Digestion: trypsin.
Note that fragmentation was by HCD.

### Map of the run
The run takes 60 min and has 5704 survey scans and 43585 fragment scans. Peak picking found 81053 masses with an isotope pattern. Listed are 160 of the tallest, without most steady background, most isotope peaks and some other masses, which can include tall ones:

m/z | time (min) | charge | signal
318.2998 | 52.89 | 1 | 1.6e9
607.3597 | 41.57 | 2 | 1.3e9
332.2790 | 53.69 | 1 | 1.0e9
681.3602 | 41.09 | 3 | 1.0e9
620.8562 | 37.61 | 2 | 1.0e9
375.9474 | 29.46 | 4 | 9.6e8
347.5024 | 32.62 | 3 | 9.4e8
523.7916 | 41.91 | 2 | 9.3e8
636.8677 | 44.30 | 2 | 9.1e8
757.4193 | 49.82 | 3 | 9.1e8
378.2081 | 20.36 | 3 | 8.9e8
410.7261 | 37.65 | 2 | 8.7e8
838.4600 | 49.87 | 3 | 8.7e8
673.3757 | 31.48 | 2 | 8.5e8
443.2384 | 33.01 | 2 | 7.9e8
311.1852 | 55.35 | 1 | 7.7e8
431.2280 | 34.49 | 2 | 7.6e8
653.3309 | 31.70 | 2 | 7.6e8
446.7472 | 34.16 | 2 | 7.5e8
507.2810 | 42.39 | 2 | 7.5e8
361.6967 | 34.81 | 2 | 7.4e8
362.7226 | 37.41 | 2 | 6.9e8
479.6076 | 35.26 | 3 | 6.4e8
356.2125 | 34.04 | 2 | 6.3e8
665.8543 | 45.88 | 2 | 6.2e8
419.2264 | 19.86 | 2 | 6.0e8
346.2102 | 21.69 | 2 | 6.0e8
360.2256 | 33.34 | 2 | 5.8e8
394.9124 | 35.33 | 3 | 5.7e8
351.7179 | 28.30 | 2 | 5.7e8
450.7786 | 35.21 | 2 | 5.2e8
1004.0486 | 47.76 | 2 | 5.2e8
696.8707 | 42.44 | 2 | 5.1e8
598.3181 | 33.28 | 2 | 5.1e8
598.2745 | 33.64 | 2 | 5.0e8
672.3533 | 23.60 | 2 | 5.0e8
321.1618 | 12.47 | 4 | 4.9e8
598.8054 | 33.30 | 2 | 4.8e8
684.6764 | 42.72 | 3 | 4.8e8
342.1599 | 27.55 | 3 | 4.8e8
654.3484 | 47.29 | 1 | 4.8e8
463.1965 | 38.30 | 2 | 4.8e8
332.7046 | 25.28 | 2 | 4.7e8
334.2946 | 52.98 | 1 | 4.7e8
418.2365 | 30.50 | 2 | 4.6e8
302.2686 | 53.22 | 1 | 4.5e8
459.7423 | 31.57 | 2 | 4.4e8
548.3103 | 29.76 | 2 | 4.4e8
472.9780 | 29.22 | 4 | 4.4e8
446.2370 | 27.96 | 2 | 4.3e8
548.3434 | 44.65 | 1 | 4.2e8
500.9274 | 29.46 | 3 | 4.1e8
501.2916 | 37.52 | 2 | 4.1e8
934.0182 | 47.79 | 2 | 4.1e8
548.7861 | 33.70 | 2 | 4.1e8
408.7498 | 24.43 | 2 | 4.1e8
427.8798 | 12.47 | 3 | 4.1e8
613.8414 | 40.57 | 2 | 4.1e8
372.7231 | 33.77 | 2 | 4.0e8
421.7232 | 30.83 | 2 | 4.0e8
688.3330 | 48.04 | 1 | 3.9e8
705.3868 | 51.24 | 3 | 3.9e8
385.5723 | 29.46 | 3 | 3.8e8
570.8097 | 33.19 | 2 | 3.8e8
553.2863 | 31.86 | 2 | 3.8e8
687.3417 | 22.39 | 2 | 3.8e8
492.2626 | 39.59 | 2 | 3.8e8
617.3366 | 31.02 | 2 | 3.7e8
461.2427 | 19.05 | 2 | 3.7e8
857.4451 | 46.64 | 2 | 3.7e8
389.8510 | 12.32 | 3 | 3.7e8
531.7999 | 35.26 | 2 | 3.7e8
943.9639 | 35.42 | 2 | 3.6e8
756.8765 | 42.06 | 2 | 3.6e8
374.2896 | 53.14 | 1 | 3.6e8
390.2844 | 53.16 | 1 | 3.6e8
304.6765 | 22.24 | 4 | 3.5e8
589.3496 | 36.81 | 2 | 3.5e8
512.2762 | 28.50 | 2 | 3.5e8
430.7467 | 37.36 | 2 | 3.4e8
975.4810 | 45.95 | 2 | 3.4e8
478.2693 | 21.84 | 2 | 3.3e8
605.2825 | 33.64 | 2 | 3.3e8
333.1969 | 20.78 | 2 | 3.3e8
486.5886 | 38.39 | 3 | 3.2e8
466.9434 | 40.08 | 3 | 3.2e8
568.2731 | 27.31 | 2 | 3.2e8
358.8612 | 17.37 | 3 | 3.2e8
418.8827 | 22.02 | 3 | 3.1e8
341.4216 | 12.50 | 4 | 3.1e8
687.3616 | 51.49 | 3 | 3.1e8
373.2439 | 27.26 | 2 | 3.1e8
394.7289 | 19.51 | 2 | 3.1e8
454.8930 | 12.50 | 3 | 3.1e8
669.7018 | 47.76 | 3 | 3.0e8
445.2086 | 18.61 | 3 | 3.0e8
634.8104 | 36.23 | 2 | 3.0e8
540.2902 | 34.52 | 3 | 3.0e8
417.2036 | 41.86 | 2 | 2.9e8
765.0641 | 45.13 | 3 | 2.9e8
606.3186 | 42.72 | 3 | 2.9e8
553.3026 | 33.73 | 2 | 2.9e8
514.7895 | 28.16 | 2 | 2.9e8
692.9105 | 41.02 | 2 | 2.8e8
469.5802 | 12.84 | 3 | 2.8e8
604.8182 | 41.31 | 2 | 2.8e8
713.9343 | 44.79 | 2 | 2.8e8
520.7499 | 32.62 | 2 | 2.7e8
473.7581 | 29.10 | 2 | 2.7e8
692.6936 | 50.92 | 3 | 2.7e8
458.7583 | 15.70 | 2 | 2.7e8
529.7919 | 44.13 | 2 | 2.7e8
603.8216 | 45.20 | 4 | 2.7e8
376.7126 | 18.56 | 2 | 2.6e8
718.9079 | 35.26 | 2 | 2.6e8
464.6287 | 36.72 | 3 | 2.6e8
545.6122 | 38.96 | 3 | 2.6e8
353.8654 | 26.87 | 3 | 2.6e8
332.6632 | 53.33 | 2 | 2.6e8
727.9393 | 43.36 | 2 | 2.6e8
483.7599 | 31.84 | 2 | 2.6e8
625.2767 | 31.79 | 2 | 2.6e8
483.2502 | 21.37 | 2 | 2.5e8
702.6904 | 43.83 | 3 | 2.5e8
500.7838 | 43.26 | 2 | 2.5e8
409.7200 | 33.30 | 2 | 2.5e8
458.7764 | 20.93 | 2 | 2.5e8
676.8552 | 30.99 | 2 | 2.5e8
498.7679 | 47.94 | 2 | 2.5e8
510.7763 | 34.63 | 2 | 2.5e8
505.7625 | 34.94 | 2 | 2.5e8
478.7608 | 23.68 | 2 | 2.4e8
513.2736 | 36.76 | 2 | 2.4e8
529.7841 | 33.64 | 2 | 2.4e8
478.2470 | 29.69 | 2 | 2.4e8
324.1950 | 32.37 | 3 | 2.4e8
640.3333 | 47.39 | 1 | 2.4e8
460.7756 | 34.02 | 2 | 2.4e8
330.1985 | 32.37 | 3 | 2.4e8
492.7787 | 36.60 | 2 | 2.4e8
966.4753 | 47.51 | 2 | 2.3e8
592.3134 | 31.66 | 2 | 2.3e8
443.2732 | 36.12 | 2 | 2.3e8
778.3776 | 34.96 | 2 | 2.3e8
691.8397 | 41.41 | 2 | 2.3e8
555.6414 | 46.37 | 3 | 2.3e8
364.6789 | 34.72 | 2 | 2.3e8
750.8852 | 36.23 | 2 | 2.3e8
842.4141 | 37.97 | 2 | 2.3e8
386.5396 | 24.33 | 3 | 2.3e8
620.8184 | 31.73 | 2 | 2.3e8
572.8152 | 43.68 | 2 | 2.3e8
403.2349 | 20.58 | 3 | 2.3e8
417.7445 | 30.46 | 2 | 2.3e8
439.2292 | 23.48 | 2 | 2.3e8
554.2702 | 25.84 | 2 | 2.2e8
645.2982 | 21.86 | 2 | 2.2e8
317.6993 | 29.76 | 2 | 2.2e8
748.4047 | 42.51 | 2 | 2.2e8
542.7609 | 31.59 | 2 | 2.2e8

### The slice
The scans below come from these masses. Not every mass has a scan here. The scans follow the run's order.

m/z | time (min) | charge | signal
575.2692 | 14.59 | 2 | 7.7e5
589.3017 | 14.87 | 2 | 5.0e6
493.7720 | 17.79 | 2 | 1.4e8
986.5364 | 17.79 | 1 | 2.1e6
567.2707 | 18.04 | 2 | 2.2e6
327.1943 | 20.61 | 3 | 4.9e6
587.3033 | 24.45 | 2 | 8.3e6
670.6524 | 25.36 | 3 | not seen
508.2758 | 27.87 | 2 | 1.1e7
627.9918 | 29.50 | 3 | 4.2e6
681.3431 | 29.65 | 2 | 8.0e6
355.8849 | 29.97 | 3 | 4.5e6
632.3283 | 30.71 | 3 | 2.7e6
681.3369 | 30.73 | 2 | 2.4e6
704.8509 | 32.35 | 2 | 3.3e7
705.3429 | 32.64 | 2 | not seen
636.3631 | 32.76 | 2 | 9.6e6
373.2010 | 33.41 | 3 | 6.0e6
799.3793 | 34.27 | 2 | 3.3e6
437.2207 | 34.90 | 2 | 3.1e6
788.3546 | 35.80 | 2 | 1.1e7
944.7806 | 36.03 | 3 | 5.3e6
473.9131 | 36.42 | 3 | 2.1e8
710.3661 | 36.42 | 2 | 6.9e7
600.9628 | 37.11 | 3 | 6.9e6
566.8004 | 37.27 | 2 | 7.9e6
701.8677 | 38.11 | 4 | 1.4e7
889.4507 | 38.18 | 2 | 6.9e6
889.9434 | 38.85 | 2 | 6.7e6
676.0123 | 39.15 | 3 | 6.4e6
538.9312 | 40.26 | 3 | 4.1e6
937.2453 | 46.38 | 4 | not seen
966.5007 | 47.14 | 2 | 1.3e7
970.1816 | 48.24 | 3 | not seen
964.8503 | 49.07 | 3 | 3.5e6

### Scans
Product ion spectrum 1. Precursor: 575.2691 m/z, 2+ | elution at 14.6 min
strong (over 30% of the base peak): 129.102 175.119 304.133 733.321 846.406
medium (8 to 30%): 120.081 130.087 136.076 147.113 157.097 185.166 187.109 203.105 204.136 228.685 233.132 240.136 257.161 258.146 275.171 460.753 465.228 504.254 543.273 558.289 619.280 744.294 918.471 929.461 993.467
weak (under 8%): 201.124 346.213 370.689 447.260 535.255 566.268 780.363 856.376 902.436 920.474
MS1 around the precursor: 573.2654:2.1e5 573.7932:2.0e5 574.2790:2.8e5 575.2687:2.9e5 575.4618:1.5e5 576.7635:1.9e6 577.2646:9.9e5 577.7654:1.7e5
Top candidate: GVM(ox)LNDNQSR, 0.99
Fragment assignments: [(129.102, "a2"), (157.097, "b2"), (175.119, "y1"), (240.136, "b3-CH4SO"), (304.133, "b3"), (504.254, "y4"), (543.273, "precursor-CH4SO²⁺"), (566.268, "precursor-H2O²⁺"), (619.280, "y5"), (733.321, "y6"), (846.406, "y7")]

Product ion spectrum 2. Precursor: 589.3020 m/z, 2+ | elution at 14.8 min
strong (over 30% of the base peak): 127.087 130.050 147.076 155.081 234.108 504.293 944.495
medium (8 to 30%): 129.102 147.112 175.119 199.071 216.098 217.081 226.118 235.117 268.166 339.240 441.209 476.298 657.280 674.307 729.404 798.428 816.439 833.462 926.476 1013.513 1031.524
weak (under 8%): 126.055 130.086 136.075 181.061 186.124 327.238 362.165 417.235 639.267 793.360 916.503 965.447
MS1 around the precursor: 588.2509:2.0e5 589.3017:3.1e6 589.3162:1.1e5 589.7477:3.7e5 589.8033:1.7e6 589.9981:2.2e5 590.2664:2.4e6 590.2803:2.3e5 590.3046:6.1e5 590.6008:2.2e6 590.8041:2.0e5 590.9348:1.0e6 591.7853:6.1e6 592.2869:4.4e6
Top candidate: GPLVHPQSQSQ, 0.99
Fragment assignments: [(127.087, "a2"), (130.050, "y1-NH3"), (147.076, "y1"), (155.081, "b2"), (216.098, "y2-H2O"), (217.081, "y2-NH3"), (226.118, "int(PQ)"), (234.108, "y2"), (235.117, "int(HP)"), (268.166, "b3"), (362.165, "y3"), (441.209, "int(PQSQ)"), (476.298, "a5"), (504.293, "b5"), (657.280, "y6-NH3"), (674.307, "y6"), (729.404, "b7"), (793.360, "y7-H2O"), (798.428, "b8-H2O"), (816.439, "b8"), (916.503, "a9"), (926.476, "b9-H2O"), (944.495, "b9"), (1013.513, "b10-H2O"), (1031.524, "b10")]

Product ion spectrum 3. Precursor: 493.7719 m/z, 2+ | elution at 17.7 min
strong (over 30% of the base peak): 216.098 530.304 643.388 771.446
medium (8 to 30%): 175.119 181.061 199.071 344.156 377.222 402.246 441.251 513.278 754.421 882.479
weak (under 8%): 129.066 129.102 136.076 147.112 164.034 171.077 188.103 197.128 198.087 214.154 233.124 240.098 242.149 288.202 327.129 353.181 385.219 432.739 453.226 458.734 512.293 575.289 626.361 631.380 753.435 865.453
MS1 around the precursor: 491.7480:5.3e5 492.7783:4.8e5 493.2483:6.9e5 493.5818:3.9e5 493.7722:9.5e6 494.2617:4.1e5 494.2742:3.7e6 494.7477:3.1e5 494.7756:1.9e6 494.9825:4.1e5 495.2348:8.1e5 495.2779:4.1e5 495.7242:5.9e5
Top candidate: SQQLQNLR, 0.95
Fragment assignments: [(175.119, "y1"), (188.103, "a2"), (198.087, "b2-H2O"), (199.071, "b2-NH3"), (214.154, "int(QL-CO)"), (216.098, "b2"), (242.149, "int(QL)"), (288.202, "y2"), (327.129, "b3-NH3"), (344.156, "b3"), (385.219, "y3-NH3"), (402.246, "y3"), (512.293, "y4-H2O"), (513.278, "y4-NH3"), (530.304, "y4"), (626.361, "y5-NH3"), (643.388, "y5"), (754.421, "y6-NH3"), (771.446, "y6"), (882.479, "y7-NH3")]

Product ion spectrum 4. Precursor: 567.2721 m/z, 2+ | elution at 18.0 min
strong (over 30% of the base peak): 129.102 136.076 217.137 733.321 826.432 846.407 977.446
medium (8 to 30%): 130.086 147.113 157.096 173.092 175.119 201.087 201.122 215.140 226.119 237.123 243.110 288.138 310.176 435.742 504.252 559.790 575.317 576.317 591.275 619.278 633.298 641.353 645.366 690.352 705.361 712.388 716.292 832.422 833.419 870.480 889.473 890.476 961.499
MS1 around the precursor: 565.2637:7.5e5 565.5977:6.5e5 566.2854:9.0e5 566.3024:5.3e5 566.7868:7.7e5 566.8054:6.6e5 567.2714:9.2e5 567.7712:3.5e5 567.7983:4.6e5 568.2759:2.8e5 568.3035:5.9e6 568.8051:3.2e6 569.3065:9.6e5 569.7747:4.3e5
Relative to scan 1, this peptide measures about 15.99 Da lighter. Shared peaks include that scan's b2, y1, y4, y5, y6 and y7. Moved by the same mass: scan 1's b3 to 288.138.
Top candidate: GVMLNDNQSR, 0.99
Fragment assignments: [(129.102, "a2"), (157.096, "b2"), (175.119, "y1"), (243.110, "int(NQ)"), (288.138, "b3"), (504.252, "y4"), (619.278, "y5"), (716.292, "y6-NH3"), (733.321, "y6"), (846.407, "y7"), (977.446, "y8")]

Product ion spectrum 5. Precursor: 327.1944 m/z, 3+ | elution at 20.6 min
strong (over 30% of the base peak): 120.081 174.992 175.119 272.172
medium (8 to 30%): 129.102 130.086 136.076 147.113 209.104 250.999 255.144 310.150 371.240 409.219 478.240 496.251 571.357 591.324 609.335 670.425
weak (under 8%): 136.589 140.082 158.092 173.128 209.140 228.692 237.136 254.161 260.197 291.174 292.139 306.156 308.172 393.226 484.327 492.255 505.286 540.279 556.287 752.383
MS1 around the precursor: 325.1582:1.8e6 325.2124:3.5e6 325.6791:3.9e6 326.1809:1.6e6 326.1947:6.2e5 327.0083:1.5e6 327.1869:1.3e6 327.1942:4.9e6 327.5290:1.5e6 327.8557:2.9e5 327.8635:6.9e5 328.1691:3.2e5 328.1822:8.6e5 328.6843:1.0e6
Top candidate: TAHVSLVPR, 0.99
Fragment assignments: [(136.589, "y2²⁺"), (158.092, "y1-NH3"), (175.119, "y1"), (209.104, "int(AH)"), (209.140, "int(HV-CO)"), (237.136, "int(HV)"), (254.161, "y2-H2O"), (255.144, "y2-NH3"), (272.172, "y2"), (292.139, "b3-H2O"), (308.172, "int(AHV)"), (310.150, "b3"), (371.240, "y3"), (409.219, "b4"), (478.240, "b5-H2O"), (484.327, "y4"), (496.251, "b5"), (571.357, "y5"), (591.324, "b6-H2O"), (609.335, "b6"), (670.425, "y6")]

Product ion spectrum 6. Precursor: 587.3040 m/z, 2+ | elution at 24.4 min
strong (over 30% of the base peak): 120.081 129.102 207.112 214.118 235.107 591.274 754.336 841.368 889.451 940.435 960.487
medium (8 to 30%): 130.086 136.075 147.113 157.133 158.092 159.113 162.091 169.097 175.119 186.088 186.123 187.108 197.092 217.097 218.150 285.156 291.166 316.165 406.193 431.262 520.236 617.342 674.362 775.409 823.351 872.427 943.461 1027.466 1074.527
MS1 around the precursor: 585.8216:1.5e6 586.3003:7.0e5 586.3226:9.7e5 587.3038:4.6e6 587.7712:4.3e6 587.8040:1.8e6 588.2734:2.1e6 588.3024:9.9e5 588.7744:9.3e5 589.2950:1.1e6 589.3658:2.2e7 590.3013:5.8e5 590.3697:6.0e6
Top candidate: VNANTGWNVAK, 0.99
Fragment assignments: [(129.102, "y1-H2O"), (130.086, "y1-NH3"), (147.113, "y1"), (186.123, "a2"), (197.092, "b2-NH3"), (214.118, "b2"), (218.150, "y2"), (285.156, "b3"), (431.262, "y4"), (617.342, "y5"), (674.362, "y6"), (775.409, "y7"), (872.427, "y8-NH3"), (889.451, "y8"), (943.461, "y9-NH3"), (960.487, "y9"), (1074.527, "y10")]

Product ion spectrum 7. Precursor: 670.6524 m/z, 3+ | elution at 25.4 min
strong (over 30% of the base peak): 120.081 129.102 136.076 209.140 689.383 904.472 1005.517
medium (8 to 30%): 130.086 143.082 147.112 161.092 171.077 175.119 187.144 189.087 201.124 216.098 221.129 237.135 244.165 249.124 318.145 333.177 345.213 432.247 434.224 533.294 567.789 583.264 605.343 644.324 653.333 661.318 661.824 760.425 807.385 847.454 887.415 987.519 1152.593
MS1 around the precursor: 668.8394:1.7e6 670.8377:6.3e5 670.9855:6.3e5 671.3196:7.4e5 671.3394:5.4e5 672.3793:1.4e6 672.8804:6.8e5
Top candidate: HVSVC(cam)FESQKYPDSPTK as its M+1 isotope, 0.90
Fragment assignments: [(120.081, "immonium F"), (129.102, "y1-H2O"), (130.086, "y1-NH3"), (136.076, "immonium Y"), (147.112, "y1"), (209.140, "a2"), (237.135, "b2"), (345.213, "y3"), (432.247, "y4"), (583.264, "b5"), (644.324, "y6"), (807.385, "y7")]

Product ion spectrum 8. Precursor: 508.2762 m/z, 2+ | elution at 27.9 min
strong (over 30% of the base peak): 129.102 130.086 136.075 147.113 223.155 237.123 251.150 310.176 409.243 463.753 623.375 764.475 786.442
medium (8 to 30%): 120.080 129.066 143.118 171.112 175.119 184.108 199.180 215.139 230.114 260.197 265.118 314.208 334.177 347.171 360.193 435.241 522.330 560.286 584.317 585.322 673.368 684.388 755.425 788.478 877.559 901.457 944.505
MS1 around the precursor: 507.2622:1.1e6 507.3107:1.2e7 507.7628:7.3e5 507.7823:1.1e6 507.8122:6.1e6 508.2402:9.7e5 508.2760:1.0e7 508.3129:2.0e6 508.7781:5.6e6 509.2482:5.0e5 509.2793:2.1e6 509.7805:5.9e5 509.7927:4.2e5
Top candidate: AGTYTIVYK, 0.99
Fragment assignments: [(129.066, "b2"), (129.102, "y1-H2O"), (130.086, "y1-NH3"), (136.075, "immonium Y"), (147.113, "y1"), (215.139, "int(TI)"), (230.114, "b3"), (237.123, "int(TY-CO)"), (265.118, "int(TY)"), (310.176, "y2"), (314.208, "int(TIV)"), (409.243, "y3"), (435.241, "y7-H2O²⁺"), (463.753, "y8-H2O²⁺"), (522.330, "y4"), (623.375, "y5"), (786.442, "y6"), (944.505, "y8")]

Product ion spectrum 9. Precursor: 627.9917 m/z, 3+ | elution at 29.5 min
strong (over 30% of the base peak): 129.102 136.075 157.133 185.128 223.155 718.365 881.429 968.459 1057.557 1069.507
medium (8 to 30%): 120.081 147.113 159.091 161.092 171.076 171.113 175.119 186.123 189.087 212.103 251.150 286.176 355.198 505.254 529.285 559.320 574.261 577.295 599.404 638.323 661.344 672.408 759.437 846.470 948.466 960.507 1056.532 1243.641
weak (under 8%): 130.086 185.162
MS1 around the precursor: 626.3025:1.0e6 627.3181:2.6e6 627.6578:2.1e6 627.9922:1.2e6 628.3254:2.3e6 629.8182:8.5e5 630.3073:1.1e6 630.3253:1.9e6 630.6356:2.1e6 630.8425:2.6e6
Top candidate: HIDSGKWPNSSLTVSPR as its M+1 isotope, 0.99
Fragment assignments: [(159.091, "immonium W"), (175.119, "y1"), (223.155, "a2"), (251.150, "b2"), (529.285, "y10²⁺"), (559.320, "y5"), (638.323, "b6"), (672.408, "y6"), (759.437, "y7"), (846.470, "y8"), (960.507, "y9"), (1057.557, "y10"), (1243.641, "y11")]

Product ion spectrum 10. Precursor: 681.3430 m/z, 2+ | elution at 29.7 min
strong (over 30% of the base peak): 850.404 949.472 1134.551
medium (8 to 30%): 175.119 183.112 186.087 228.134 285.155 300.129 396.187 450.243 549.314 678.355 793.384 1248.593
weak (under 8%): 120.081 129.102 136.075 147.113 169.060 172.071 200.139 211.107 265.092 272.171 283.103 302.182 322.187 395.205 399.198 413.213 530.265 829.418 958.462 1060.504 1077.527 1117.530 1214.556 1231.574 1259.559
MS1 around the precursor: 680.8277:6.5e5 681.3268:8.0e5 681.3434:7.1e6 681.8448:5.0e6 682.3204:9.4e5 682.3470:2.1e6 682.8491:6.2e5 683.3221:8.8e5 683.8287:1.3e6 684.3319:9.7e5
Top candidate: INGQVGDEVQFR, 0.99
Fragment assignments: [(120.081, "immonium F"), (172.071, "int(NG)"), (175.119, "y1"), (186.087, "int(GQ)"), (200.139, "a2"), (211.107, "b2-NH3"), (228.134, "b2"), (285.155, "b3"), (300.129, "int(NGQ)"), (322.187, "y2"), (395.205, "b4-H2O"), (396.187, "b4-NH3"), (399.198, "int(NGQV)"), (413.213, "b4"), (450.243, "y3"), (530.265, "y9-H2O²⁺"), (549.314, "y4"), (678.355, "y5"), (793.384, "y6"), (850.404, "y7"), (949.472, "y8"), (1060.504, "y9-NH3"), (1077.527, "y9"), (1117.530, "y10-NH3"), (1134.551, "y10"), (1231.574, "y11-NH3"), (1248.593, "y11")]

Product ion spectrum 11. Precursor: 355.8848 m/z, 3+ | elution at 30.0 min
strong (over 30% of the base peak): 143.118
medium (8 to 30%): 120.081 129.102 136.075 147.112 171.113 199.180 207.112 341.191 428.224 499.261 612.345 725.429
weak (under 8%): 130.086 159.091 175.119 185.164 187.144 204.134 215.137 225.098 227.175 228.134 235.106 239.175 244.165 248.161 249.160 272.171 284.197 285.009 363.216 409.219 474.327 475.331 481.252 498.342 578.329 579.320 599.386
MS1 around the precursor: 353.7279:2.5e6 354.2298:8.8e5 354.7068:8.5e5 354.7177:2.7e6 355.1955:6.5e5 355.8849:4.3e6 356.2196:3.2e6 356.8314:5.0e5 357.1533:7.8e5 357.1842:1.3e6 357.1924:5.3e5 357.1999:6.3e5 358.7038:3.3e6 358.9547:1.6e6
Top candidate: GIGIIIASHGK, 0.99
Fragment assignments: [(129.102, "y1-H2O"), (130.086, "y1-NH3"), (143.118, "a2"), (147.112, "y1"), (171.113, "b2"), (199.180, "int(II-CO)"), (204.134, "y2"), (225.098, "int(SH)"), (227.175, "int(II)"), (228.134, "b3"), (284.197, "int(IGI)"), (341.191, "y3"), (363.216, "y7²⁺"), (409.219, "int(IASH)"), (428.224, "y4"), (481.252, "y5-H2O"), (499.261, "y5"), (612.345, "y6"), (725.429, "y7")]

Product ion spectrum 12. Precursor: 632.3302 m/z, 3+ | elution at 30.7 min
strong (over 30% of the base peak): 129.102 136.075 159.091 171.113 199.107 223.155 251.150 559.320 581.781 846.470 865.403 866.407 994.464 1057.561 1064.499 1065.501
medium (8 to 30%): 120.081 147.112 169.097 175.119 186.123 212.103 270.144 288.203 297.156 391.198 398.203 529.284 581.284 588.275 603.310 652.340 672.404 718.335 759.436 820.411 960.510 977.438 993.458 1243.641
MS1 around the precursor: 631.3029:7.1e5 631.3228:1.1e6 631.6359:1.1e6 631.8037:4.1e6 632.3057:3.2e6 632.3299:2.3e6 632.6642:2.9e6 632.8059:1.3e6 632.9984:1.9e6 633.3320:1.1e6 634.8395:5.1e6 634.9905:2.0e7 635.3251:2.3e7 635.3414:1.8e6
Top candidate: HID(me)SGKWPNSSLTVSPR, 0.70; HIDSGK(me)WPNSSLTVSPR, 0.15
The fragments leave the site open.
Fragment assignments (first sequence): [(159.091, "immonium W"), (175.119, "y1"), (223.155, "a2"), (251.150, "b2"), (529.284, "y10²⁺"), (559.320, "y5"), (652.340, "b6"), (672.404, "y6"), (759.436, "y7"), (820.411, "b7-H2O"), (846.470, "y8"), (960.510, "y9"), (1057.561, "y10"), (1243.641, "y11")]

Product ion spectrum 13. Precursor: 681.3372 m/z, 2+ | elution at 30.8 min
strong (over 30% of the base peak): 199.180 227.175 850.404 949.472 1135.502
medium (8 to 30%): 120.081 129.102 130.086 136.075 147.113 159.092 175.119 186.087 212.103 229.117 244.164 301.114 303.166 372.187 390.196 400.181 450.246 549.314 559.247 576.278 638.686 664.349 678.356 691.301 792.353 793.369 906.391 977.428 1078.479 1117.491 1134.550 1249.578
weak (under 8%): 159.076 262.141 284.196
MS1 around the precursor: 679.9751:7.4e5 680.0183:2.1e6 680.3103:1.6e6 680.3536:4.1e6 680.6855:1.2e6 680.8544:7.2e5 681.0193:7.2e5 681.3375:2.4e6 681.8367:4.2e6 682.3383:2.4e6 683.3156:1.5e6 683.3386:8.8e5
Same precursor as scan 10. Shared peaks include scan 10's y1, y3, y4, y5, y7, y8 and y10.
Top candidate: INGQVGDEVQFR, 0.90
Fragment assignments: [(120.081, "immonium F"), (175.119, "y1"), (400.181, "int(QVGD)"), (450.246, "y3"), (549.314, "y4"), (678.356, "y5"), (850.404, "y7"), (949.472, "y8"), (1134.550, "y10")]

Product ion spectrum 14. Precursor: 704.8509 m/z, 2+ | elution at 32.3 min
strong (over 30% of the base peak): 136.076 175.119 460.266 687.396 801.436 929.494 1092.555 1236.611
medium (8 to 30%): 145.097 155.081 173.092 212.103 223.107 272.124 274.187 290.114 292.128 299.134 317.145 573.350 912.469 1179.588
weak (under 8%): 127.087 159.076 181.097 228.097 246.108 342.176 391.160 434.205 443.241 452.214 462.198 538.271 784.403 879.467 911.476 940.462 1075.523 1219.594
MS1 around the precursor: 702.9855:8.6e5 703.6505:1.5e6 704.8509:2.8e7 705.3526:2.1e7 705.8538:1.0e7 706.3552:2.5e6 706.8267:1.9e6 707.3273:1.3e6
Top candidate: ATGSYQNNIWVR, 0.99
Fragment assignments: [(136.076, "immonium Y"), (145.097, "a2"), (155.081, "b2-H2O"), (159.076, "int(TG)"), (173.092, "b2"), (175.119, "y1"), (212.103, "b3-H2O"), (228.097, "int(TGS-H2O)"), (246.108, "int(TGS)"), (274.187, "y2"), (292.128, "int(YQ)"), (299.134, "b4-H2O"), (317.145, "b4"), (342.176, "int(NNI)"), (443.241, "y3-NH3"), (460.266, "y3"), (462.198, "b5-H2O"), (538.271, "y8-NH3²⁺"), (573.350, "y4"), (687.396, "y5"), (784.403, "y6-NH3"), (801.436, "y6"), (912.469, "y7-NH3"), (929.494, "y7"), (1075.523, "y8-NH3"), (1092.555, "y8"), (1179.588, "y9"), (1219.594, "y10-NH3"), (1236.611, "y10")]

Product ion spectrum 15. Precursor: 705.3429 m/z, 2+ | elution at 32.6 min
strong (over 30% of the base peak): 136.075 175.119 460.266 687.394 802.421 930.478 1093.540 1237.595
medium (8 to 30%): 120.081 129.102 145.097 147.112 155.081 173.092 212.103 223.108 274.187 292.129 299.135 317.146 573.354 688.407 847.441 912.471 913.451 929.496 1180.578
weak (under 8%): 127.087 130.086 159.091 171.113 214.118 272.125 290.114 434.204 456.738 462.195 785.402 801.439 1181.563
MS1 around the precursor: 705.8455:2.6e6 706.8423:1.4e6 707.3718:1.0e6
Relative to scan 14, the neutral mass is about 0.98 Da heavier. The peaks in common include that scan's b2, b4, y1, y2, y3, y4 and y5. Moved by the same mass: scan 14's y6 to 802.421, y7 to 930.478, y8 to 1093.540, y9 to 1180.578, y10 to 1237.595.
Top candidate: ATGSYQN(deam)NIWVR, 0.95
Fragment assignments: [(136.075, "immonium Y"), (145.097, "a2"), (155.081, "b2-H2O"), (159.091, "immonium W"), (173.092, "b2"), (175.119, "y1"), (212.103, "b3-H2O"), (274.187, "y2"), (292.129, "int(YQ)"), (299.135, "b4-H2O"), (317.146, "b4"), (460.266, "y3"), (462.195, "b5-H2O"), (573.354, "y4"), (687.394, "y5"), (802.421, "y6"), (913.451, "y7-NH3"), (930.478, "y7"), (1093.540, "y8"), (1180.578, "y9"), (1237.595, "y10")]

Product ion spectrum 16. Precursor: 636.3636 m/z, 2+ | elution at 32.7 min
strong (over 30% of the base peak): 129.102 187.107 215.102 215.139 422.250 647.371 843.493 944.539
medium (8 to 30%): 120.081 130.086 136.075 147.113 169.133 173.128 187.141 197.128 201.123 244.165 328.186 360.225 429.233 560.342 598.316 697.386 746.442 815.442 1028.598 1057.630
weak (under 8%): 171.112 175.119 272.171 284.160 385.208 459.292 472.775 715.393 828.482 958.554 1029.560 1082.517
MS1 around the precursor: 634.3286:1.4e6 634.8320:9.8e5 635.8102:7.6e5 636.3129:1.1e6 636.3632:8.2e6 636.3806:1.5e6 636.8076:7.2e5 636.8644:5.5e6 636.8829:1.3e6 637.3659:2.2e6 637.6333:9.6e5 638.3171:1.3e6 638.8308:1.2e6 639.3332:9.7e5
Top candidate: DVITPVSTVNVK, 0.99
Fragment assignments: [(129.102, "y1-H2O"), (130.086, "y1-NH3"), (147.113, "y1"), (169.133, "int(PV-CO)"), (173.128, "int(TV-CO)"), (187.107, "a2"), (197.128, "int(PV)"), (201.123, "int(TV)"), (215.102, "b2"), (215.139, "int(IT)"), (284.160, "int(PVS)"), (328.186, "b3"), (360.225, "y3"), (385.208, "int(TPVS)"), (422.250, "y8²⁺"), (429.233, "b4"), (459.292, "y4"), (472.775, "y9²⁺"), (560.342, "y5"), (598.316, "int(PVSTVN)"), (647.371, "y6"), (746.442, "y7"), (843.493, "y8"), (944.539, "y9"), (1057.630, "y10")]

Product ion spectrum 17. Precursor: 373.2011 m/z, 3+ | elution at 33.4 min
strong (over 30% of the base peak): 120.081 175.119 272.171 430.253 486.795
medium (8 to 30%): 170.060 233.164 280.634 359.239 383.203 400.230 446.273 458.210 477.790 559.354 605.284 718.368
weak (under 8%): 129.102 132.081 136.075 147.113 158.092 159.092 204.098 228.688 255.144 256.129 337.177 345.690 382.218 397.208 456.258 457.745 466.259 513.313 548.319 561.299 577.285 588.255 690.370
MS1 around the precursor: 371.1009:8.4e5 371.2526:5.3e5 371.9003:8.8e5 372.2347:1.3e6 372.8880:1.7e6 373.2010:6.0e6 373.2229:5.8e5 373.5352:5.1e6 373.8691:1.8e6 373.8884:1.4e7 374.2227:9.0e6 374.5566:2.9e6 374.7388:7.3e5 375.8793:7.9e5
Top candidate: WRDFLQPR, 0.99
Fragment assignments: [(120.081, "immonium F"), (158.092, "y1-NH3"), (159.092, "immonium W"), (175.119, "y1"), (255.144, "y2-NH3"), (272.171, "y2"), (382.218, "y3-H2O"), (383.203, "y3-NH3"), (400.230, "y3"), (457.745, "y7-NH3²⁺"), (458.210, "b3"), (466.259, "y7²⁺"), (513.313, "y4"), (577.285, "a4"), (588.255, "b4-NH3"), (605.284, "b4"), (690.370, "a5"), (718.368, "b5")]

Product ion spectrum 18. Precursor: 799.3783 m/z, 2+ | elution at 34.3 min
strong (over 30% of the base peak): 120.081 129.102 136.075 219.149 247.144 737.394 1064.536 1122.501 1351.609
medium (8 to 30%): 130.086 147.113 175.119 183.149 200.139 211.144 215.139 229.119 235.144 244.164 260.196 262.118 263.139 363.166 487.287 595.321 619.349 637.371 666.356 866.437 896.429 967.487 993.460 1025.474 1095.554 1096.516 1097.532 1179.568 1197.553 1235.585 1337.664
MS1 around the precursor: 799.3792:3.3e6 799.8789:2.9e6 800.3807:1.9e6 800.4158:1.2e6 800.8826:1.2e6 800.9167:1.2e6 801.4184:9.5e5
Top candidate: FVGDDPTEAAGSLYR, 0.99
Fragment assignments: [(120.081, "immonium F"), (136.075, "immonium Y"), (175.119, "y1"), (219.149, "a2"), (247.144, "b2"), (595.321, "y5"), (666.356, "y6"), (737.394, "y7"), (866.437, "y8"), (967.487, "y9"), (1064.536, "y10"), (1179.568, "y11"), (1351.609, "y13")]

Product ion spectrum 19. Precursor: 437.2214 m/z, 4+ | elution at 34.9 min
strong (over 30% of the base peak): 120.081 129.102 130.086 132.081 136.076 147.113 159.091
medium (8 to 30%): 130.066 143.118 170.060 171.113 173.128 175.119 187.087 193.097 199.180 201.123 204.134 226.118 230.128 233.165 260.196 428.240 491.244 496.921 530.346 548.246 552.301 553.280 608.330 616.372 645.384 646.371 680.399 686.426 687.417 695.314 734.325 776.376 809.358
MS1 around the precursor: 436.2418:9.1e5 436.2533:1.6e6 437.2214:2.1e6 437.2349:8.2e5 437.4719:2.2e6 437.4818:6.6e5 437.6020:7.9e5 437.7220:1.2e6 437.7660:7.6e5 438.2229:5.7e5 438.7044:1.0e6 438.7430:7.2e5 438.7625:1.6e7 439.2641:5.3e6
Top candidate: AWFREDFNKEYLK, 0.85
Fragment assignments: [(120.081, "immonium F"), (129.102, "y1-H2O"), (130.086, "y1-NH3"), (136.076, "immonium Y"), (147.113, "y1"), (159.091, "immonium W"), (230.128, "a2"), (260.196, "y2"), (496.921, "y11³⁺"), (548.246, "int(FRED)"), (552.301, "y4"), (680.399, "y5")]

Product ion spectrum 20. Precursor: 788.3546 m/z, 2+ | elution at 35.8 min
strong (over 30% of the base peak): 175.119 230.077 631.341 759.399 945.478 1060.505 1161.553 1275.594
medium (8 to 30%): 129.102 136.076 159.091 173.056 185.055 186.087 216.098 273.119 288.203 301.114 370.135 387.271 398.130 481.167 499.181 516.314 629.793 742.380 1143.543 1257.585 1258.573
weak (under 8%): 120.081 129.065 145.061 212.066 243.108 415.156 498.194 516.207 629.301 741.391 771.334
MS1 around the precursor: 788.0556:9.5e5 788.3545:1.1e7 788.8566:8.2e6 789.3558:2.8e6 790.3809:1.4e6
Top candidate: DGGANTDWQDEVLR, 0.99
Fragment assignments: [(129.065, "int(GA)"), (145.061, "a2"), (159.091, "immonium W"), (173.056, "b2"), (175.119, "y1"), (186.087, "int(AN)"), (212.066, "b3-H2O"), (216.098, "int(NT)"), (230.077, "b3"), (243.108, "int(GAN)"), (273.119, "a4"), (288.203, "y2"), (301.114, "b4"), (387.271, "y3"), (398.130, "b5-NH3"), (415.156, "b5"), (498.194, "b6-H2O"), (499.181, "b6-NH3"), (516.207, "b6"), (516.314, "y4"), (629.301, "y10-H2O²⁺"), (629.793, "y10-NH3²⁺"), (631.341, "y5"), (741.391, "y6-H2O"), (759.399, "y6"), (945.478, "y7"), (1060.505, "y8"), (1143.543, "y9-H2O"), (1161.553, "y9"), (1257.585, "y10-H2O"), (1258.573, "y10-NH3"), (1275.594, "y10")]

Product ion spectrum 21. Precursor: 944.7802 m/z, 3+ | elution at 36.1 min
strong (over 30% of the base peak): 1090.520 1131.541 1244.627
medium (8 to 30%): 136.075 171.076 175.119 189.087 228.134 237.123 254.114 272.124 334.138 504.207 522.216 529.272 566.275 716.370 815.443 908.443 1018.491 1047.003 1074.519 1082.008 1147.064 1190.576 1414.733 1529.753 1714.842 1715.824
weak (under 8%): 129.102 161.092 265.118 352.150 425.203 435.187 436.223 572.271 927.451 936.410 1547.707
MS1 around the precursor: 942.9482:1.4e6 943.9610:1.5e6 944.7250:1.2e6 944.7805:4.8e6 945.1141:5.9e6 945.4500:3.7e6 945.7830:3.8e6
Top candidate: TSTYSISGGYTGQDGLIGGSDVSYYKR, 0.99
Fragment assignments: [(136.075, "immonium Y"), (161.092, "a2"), (171.076, "b2-H2O"), (175.119, "y1"), (189.087, "b2"), (228.134, "int(IGG)"), (237.123, "int(TY-CO)"), (265.118, "int(TY)"), (272.124, "b3-H2O"), (334.138, "int(STY-H2O)"), (352.150, "int(STY)"), (435.187, "b4-H2O"), (522.216, "b5-H2O"), (566.275, "y10²⁺"), (716.370, "y5"), (815.443, "y6"), (908.443, "y17²⁺"), (1018.491, "y19²⁺"), (1047.003, "y20²⁺"), (1074.519, "y9"), (1082.008, "y21-NH3²⁺"), (1090.520, "y21²⁺"), (1131.541, "y10"), (1147.064, "y22²⁺"), (1190.576, "y23²⁺"), (1244.627, "y11"), (1414.733, "y13"), (1529.753, "y14"), (1714.842, "y16")]

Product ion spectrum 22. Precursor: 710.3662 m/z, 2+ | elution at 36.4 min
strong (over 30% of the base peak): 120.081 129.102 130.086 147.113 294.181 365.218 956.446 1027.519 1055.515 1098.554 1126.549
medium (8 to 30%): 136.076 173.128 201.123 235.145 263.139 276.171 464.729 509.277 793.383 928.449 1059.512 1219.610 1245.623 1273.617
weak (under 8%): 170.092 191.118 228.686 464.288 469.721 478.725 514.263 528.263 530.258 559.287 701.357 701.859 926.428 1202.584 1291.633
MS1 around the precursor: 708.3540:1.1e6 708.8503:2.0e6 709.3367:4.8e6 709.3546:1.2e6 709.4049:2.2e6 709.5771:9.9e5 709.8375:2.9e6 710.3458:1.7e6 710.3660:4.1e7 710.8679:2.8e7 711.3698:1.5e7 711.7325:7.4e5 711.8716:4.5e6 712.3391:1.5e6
Top candidate: SLSDRFSYVAFK, 0.99
Fragment assignments: [(120.081, "immonium F"), (129.102, "y1-H2O"), (130.086, "y1-NH3"), (136.076, "immonium Y"), (147.113, "y1"), (173.128, "a2"), (201.123, "b2"), (235.145, "int(YV-CO)"), (263.139, "int(YV)"), (276.171, "y2-H2O"), (294.181, "y2"), (365.218, "y3"), (464.288, "y4"), (469.721, "b8-H2O²⁺"), (478.725, "b8²⁺"), (509.277, "y8²⁺"), (528.263, "b9²⁺"), (559.287, "b5"), (701.357, "precursor-H2O²⁺"), (701.859, "precursor-NH3²⁺"), (793.383, "b7"), (928.449, "a8"), (956.446, "b8"), (1027.519, "a9"), (1055.515, "b9"), (1098.554, "a10"), (1126.549, "b10"), (1202.584, "y10-NH3"), (1219.610, "y10"), (1245.623, "a11"), (1273.617, "b11")]

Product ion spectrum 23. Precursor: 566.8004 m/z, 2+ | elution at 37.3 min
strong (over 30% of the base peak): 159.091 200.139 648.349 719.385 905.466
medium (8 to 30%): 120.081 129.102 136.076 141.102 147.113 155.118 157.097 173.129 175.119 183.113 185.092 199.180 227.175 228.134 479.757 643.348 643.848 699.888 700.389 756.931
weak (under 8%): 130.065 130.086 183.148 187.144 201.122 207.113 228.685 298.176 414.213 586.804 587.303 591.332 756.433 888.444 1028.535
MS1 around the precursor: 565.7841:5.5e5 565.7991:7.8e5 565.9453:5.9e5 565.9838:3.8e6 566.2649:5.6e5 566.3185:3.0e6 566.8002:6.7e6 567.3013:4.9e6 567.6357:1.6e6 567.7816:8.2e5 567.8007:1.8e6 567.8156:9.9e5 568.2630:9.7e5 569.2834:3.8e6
Top candidate: NIWAGSVMVR, 0.99
Fragment assignments: [(159.091, "immonium W"), (175.119, "y1"), (200.139, "a2"), (228.134, "b2"), (414.213, "b3"), (591.332, "y5"), (648.349, "y6"), (719.385, "y7"), (888.444, "y8-NH3"), (905.466, "y8")]

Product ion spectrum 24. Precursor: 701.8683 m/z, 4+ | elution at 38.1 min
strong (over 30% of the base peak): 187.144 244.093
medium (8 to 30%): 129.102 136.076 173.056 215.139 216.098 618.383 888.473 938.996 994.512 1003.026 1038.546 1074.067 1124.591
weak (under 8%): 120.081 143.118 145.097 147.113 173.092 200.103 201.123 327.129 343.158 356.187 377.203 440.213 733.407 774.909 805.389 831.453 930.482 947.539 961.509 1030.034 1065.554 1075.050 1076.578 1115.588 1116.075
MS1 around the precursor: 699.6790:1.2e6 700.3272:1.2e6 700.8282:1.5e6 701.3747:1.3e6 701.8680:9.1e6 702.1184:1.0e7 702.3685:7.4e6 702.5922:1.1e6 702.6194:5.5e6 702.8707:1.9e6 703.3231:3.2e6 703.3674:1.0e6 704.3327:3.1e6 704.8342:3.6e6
Top candidate: TLDGAVTAAQTNLDTQKETLDKLTEK, 0.99
Fragment assignments: [(129.102, "y1-H2O"), (145.097, "int(TA-CO)"), (147.113, "y1"), (173.056, "int(DG)"), (173.092, "int(TA)"), (187.144, "a2"), (200.103, "int(AQ)"), (201.123, "int(VT)"), (215.139, "b2"), (216.098, "int(TN)"), (244.093, "int(DGA)"), (377.203, "y3"), (440.213, "b5-H2O"), (618.383, "y5"), (733.407, "y6"), (774.909, "y13²⁺"), (831.453, "y14²⁺"), (888.473, "y15²⁺"), (930.482, "y16-NH3²⁺"), (938.996, "y16²⁺"), (947.539, "y8"), (994.512, "y17-NH3²⁺"), (1003.026, "y17²⁺"), (1030.034, "y18-NH3²⁺"), (1038.546, "y18²⁺"), (1065.554, "y19-NH3²⁺"), (1074.067, "y19²⁺"), (1076.578, "y9"), (1115.588, "y20-H2O²⁺"), (1116.075, "y20-NH3²⁺"), (1124.591, "y20²⁺")]

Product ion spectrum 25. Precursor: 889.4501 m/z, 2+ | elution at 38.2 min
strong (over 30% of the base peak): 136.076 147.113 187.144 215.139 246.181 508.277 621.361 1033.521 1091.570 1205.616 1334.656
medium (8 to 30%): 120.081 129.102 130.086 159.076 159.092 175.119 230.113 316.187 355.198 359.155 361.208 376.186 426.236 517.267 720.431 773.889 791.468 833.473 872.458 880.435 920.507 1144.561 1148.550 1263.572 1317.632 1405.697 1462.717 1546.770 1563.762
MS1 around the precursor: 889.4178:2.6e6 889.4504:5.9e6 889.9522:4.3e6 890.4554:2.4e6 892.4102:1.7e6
Top candidate: TLTGAENGNEAVIFDVK, 0.99
Fragment assignments: [(120.081, "immonium F"), (129.102, "y1-H2O"), (130.086, "y1-NH3"), (147.113, "y1"), (159.076, "int(TG)"), (187.144, "a2"), (215.139, "b2"), (230.113, "int(TGA)"), (246.181, "y2"), (316.187, "b3"), (355.198, "b4-H2O"), (359.155, "int(TGAE)"), (361.208, "y3"), (376.186, "int(IFD)"), (426.236, "b5-H2O"), (508.277, "y4"), (621.361, "y5"), (720.431, "y6"), (791.468, "y7"), (920.507, "y8"), (1091.570, "y10"), (1205.616, "y11"), (1317.632, "y12-NH3"), (1334.656, "y12"), (1405.697, "y13"), (1462.717, "y14"), (1563.762, "y15")]

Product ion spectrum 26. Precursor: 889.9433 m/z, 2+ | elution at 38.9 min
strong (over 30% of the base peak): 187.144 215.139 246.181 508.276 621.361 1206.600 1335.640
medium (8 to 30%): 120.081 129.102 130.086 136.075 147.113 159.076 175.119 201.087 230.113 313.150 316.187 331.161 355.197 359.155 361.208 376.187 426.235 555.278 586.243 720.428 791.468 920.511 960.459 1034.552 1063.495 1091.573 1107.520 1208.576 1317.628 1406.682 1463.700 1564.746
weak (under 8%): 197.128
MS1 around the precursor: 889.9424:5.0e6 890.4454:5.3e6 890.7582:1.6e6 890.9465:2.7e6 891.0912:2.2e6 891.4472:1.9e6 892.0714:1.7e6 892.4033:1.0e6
Against scan 25, the neutral mass is about 0.99 Da heavier. Recurring here: scan 25's y2, y3, y4, y5, y6, y7, y8 and y10. Shifted by that mass: scan 25's y11 to 1206.600, y12 to 1335.640, y13 to 1406.682, y14 to 1463.700, y15 to 1564.746.
Top candidate: TLTGAEN(deam)GNEAVIFDVK, 0.99
Fragment assignments: [(120.081, "immonium F"), (129.102, "y1-H2O"), (130.086, "y1-NH3"), (147.113, "y1"), (159.076, "int(TG)"), (187.144, "a2"), (197.128, "b2-H2O"), (201.087, "int(AE)"), (215.139, "b2"), (230.113, "int(TGA)"), (246.181, "y2"), (316.187, "b3"), (355.197, "b4-H2O"), (359.155, "int(TGAE)"), (361.208, "y3"), (376.187, "int(IFD)"), (426.235, "b5-H2O"), (508.276, "y4"), (555.278, "b6-H2O"), (621.361, "y5"), (720.428, "y6"), (791.468, "y7"), (920.511, "y8"), (1034.552, "y9"), (1091.573, "y10"), (1206.600, "y11"), (1317.628, "y12-H2O"), (1335.640, "y12"), (1406.682, "y13"), (1463.700, "y14"), (1564.746, "y15")]

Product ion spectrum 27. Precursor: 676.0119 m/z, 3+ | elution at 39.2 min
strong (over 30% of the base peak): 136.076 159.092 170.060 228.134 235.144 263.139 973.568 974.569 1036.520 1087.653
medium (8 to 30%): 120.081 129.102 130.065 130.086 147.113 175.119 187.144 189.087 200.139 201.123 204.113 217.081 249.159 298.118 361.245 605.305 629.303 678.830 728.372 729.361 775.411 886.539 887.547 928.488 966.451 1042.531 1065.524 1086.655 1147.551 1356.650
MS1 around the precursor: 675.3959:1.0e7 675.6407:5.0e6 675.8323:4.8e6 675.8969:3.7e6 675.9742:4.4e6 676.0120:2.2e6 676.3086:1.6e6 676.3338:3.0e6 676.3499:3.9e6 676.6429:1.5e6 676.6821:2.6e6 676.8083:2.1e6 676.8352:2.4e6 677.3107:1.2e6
Top candidate: INLIDTPGHVDFTAEVER, 0.90
Fragment assignments: [(120.081, "immonium F"), (175.119, "y1"), (200.139, "a2"), (228.134, "b2"), (678.830, "y12²⁺"), (966.451, "y8"), (1065.524, "y9"), (1356.650, "y12")]

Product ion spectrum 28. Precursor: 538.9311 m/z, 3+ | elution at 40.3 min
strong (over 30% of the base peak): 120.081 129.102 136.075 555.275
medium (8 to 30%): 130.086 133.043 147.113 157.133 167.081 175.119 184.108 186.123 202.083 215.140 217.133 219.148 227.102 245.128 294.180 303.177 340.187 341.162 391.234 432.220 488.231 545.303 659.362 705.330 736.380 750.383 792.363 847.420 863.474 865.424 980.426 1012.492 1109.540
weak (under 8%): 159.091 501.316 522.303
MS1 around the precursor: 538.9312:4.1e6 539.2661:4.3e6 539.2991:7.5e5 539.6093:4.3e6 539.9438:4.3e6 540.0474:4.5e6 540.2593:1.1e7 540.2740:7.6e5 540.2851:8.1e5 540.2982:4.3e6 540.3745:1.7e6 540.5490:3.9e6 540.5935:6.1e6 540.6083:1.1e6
Top candidate: QMVFPFEC(cam)GKPFK, 0.99
Fragment assignments: [(120.081, "immonium F"), (129.102, "y1-H2O"), (130.086, "y1-NH3"), (133.043, "immonium C(cam)"), (147.113, "y1"), (186.123, "int(GK)"), (217.133, "int(FP-CO)"), (245.128, "int(FP)"), (294.180, "y2"), (341.162, "b3-H2O"), (391.234, "y3"), (488.231, "b4-H2O"), (501.316, "y4-H2O"), (555.275, "y9²⁺"), (736.380, "y6"), (847.420, "y7-H2O"), (865.424, "y7"), (1012.492, "y8"), (1109.540, "y9")]

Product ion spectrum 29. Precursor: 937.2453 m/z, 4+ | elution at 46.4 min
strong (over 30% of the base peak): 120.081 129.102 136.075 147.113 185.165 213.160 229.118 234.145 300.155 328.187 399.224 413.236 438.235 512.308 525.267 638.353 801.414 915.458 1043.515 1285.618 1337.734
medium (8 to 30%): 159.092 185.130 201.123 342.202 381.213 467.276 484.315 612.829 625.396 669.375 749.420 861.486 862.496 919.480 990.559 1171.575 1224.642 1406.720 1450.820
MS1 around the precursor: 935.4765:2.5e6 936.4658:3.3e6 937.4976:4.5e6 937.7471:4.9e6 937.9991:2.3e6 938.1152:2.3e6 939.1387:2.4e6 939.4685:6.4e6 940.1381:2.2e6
Top candidate: VLDLAIPVNRPGQLQSFLLSGNQNQQNYLSGFSK, 0.90
Fragment assignments: [(120.081, "immonium F"), (129.102, "y1-H2O"), (136.075, "immonium Y"), (147.113, "y1"), (185.130, "int(LA)"), (185.165, "a2"), (201.123, "int(LS)"), (213.160, "b2"), (229.118, "int(LD)"), (234.145, "y2"), (300.155, "int(DLA)"), (328.187, "b3"), (342.202, "int(LDL)"), (381.213, "y3"), (438.235, "y4"), (467.276, "int(PVNR)"), (484.315, "a5"), (512.308, "b5"), (525.267, "y5"), (625.396, "b6"), (638.353, "y6"), (801.414, "y7"), (915.458, "y8"), (1043.515, "y9"), (1171.575, "y10"), (1285.618, "y11")]

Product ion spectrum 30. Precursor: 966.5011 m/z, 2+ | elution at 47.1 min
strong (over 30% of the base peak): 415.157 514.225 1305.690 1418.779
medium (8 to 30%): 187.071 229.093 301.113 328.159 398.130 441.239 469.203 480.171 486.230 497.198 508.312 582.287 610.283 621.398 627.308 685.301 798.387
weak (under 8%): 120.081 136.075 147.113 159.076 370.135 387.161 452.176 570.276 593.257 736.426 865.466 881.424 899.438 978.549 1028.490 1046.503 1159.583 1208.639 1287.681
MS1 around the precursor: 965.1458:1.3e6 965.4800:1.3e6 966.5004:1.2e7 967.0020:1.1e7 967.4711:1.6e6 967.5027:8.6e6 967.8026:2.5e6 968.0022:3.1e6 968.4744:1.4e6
Top candidate: DANNVLPTEIEDITFLK, 0.99
Fragment assignments: [(120.081, "immonium F"), (147.113, "y1"), (159.076, "a2"), (187.071, "b2"), (229.093, "int(NN)"), (301.113, "b3"), (328.159, "int(NNV)"), (387.161, "a4"), (398.130, "b4-NH3"), (415.157, "b4"), (486.230, "a5"), (497.198, "b5-NH3"), (508.312, "y4"), (514.225, "b5"), (570.276, "int(PTEIE)"), (610.283, "b6-NH3"), (621.398, "y5"), (627.308, "b6"), (685.301, "int(PTEIED)"), (736.426, "y6"), (865.466, "y7"), (978.549, "y8"), (1208.639, "y10"), (1287.681, "y11-H2O"), (1305.690, "y11"), (1418.779, "y12")]

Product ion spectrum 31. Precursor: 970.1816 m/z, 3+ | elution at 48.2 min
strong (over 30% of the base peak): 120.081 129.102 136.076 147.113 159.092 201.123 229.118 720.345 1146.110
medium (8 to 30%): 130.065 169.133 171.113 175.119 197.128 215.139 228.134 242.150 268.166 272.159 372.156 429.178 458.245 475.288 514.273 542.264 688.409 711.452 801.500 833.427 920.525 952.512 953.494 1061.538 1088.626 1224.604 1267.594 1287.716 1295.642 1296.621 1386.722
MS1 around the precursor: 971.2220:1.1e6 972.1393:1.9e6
Top candidate: ELM(ox)GIAGSSYLEIIQAQSSLLNVQLSK, 0.60
Fragment assignments: [(129.102, "y1-H2O"), (136.076, "immonium Y"), (147.113, "y1"), (215.139, "a2"), (242.150, "int(GIA)"), (372.156, "b3-H2O"), (429.178, "b4-H2O"), (475.288, "y4"), (542.264, "b5-H2O"), (688.409, "y6"), (1088.626, "y10"), (1267.594, "b12"), (1287.716, "y12")]

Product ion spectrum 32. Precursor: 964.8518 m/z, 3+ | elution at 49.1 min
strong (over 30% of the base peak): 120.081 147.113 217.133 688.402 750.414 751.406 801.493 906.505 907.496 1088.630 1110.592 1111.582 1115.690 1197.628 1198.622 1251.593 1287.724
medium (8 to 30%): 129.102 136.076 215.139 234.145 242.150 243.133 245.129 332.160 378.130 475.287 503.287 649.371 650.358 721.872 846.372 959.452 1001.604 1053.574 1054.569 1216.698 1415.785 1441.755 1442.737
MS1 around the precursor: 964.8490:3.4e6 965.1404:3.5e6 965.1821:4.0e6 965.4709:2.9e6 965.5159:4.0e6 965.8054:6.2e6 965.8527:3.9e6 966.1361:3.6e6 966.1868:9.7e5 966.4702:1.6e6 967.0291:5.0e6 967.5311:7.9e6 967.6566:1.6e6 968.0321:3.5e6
Top candidate: ELMGIAGSSYLEIIQAQSSLLNVQLSK, 0.90
Fragment assignments: [(129.102, "y1-H2O"), (136.076, "immonium Y"), (147.113, "y1"), (215.139, "a2"), (234.145, "y2"), (242.150, "int(GIA)"), (243.133, "b2"), (475.287, "y4"), (688.402, "y6"), (801.493, "y7"), (1001.604, "y9"), (1088.630, "y10"), (1216.698, "y11"), (1251.593, "b12"), (1287.724, "y12"), (1415.785, "y13")]

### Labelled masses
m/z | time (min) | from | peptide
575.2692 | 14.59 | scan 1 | GVM(ox)LNDNQSR
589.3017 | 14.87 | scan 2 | GPLVHPQSQSQ
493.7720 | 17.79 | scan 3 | SQQLQNLR
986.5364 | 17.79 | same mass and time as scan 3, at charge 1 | SQQLQNLR
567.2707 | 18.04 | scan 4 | GVMLNDNQSR
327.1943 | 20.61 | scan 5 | TAHVSLVPR
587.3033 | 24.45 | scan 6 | VNANTGWNVAK
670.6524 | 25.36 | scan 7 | HVSVC(cam)FESQKYPDSPTK as its M+1 isotope
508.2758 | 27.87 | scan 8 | AGTYTIVYK
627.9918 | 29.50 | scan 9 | HIDSGKWPNSSLTVSPR as its M+1 isotope
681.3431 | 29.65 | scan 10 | INGQVGDEVQFR
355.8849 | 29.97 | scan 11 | GIGIIIASHGK
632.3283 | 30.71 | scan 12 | HID(me)SGKWPNSSLTVSPR (site uncertain)
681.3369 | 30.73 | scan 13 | INGQVGDEVQFR
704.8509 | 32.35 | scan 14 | ATGSYQNNIWVR
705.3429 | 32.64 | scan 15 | ATGSYQN(deam)NIWVR
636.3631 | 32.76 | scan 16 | DVITPVSTVNVK
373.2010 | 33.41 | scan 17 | WRDFLQPR
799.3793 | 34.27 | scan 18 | FVGDDPTEAAGSLYR
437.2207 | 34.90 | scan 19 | AWFREDFNKEYLK
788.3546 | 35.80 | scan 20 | DGGANTDWQDEVLR
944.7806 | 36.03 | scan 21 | TSTYSISGGYTGQDGLIGGSDVSYYKR
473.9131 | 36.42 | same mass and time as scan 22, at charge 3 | SLSDRFSYVAFK
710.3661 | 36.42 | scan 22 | SLSDRFSYVAFK
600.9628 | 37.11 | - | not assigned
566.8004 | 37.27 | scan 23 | NIWAGSVMVR
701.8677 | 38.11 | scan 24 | TLDGAVTAAQTNLDTQKETLDKLTEK
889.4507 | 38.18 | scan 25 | TLTGAENGNEAVIFDVK
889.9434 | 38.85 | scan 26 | TLTGAEN(deam)GNEAVIFDVK
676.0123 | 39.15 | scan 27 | INLIDTPGHVDFTAEVER
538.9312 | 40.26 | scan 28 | QMVFPFEC(cam)GKPFK
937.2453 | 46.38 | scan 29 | VLDLAIPVNRPGQLQSFLLSGNQNQQNYLSGFSK
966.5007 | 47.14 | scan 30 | DANNVLPTEIEDITFLK
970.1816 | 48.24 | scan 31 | ELM(ox)GIAGSSYLEIIQAQSSLLNVQLSK (uncertain)
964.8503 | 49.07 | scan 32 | ELMGIAGSSYLEIIQAQSSLLNVQLSK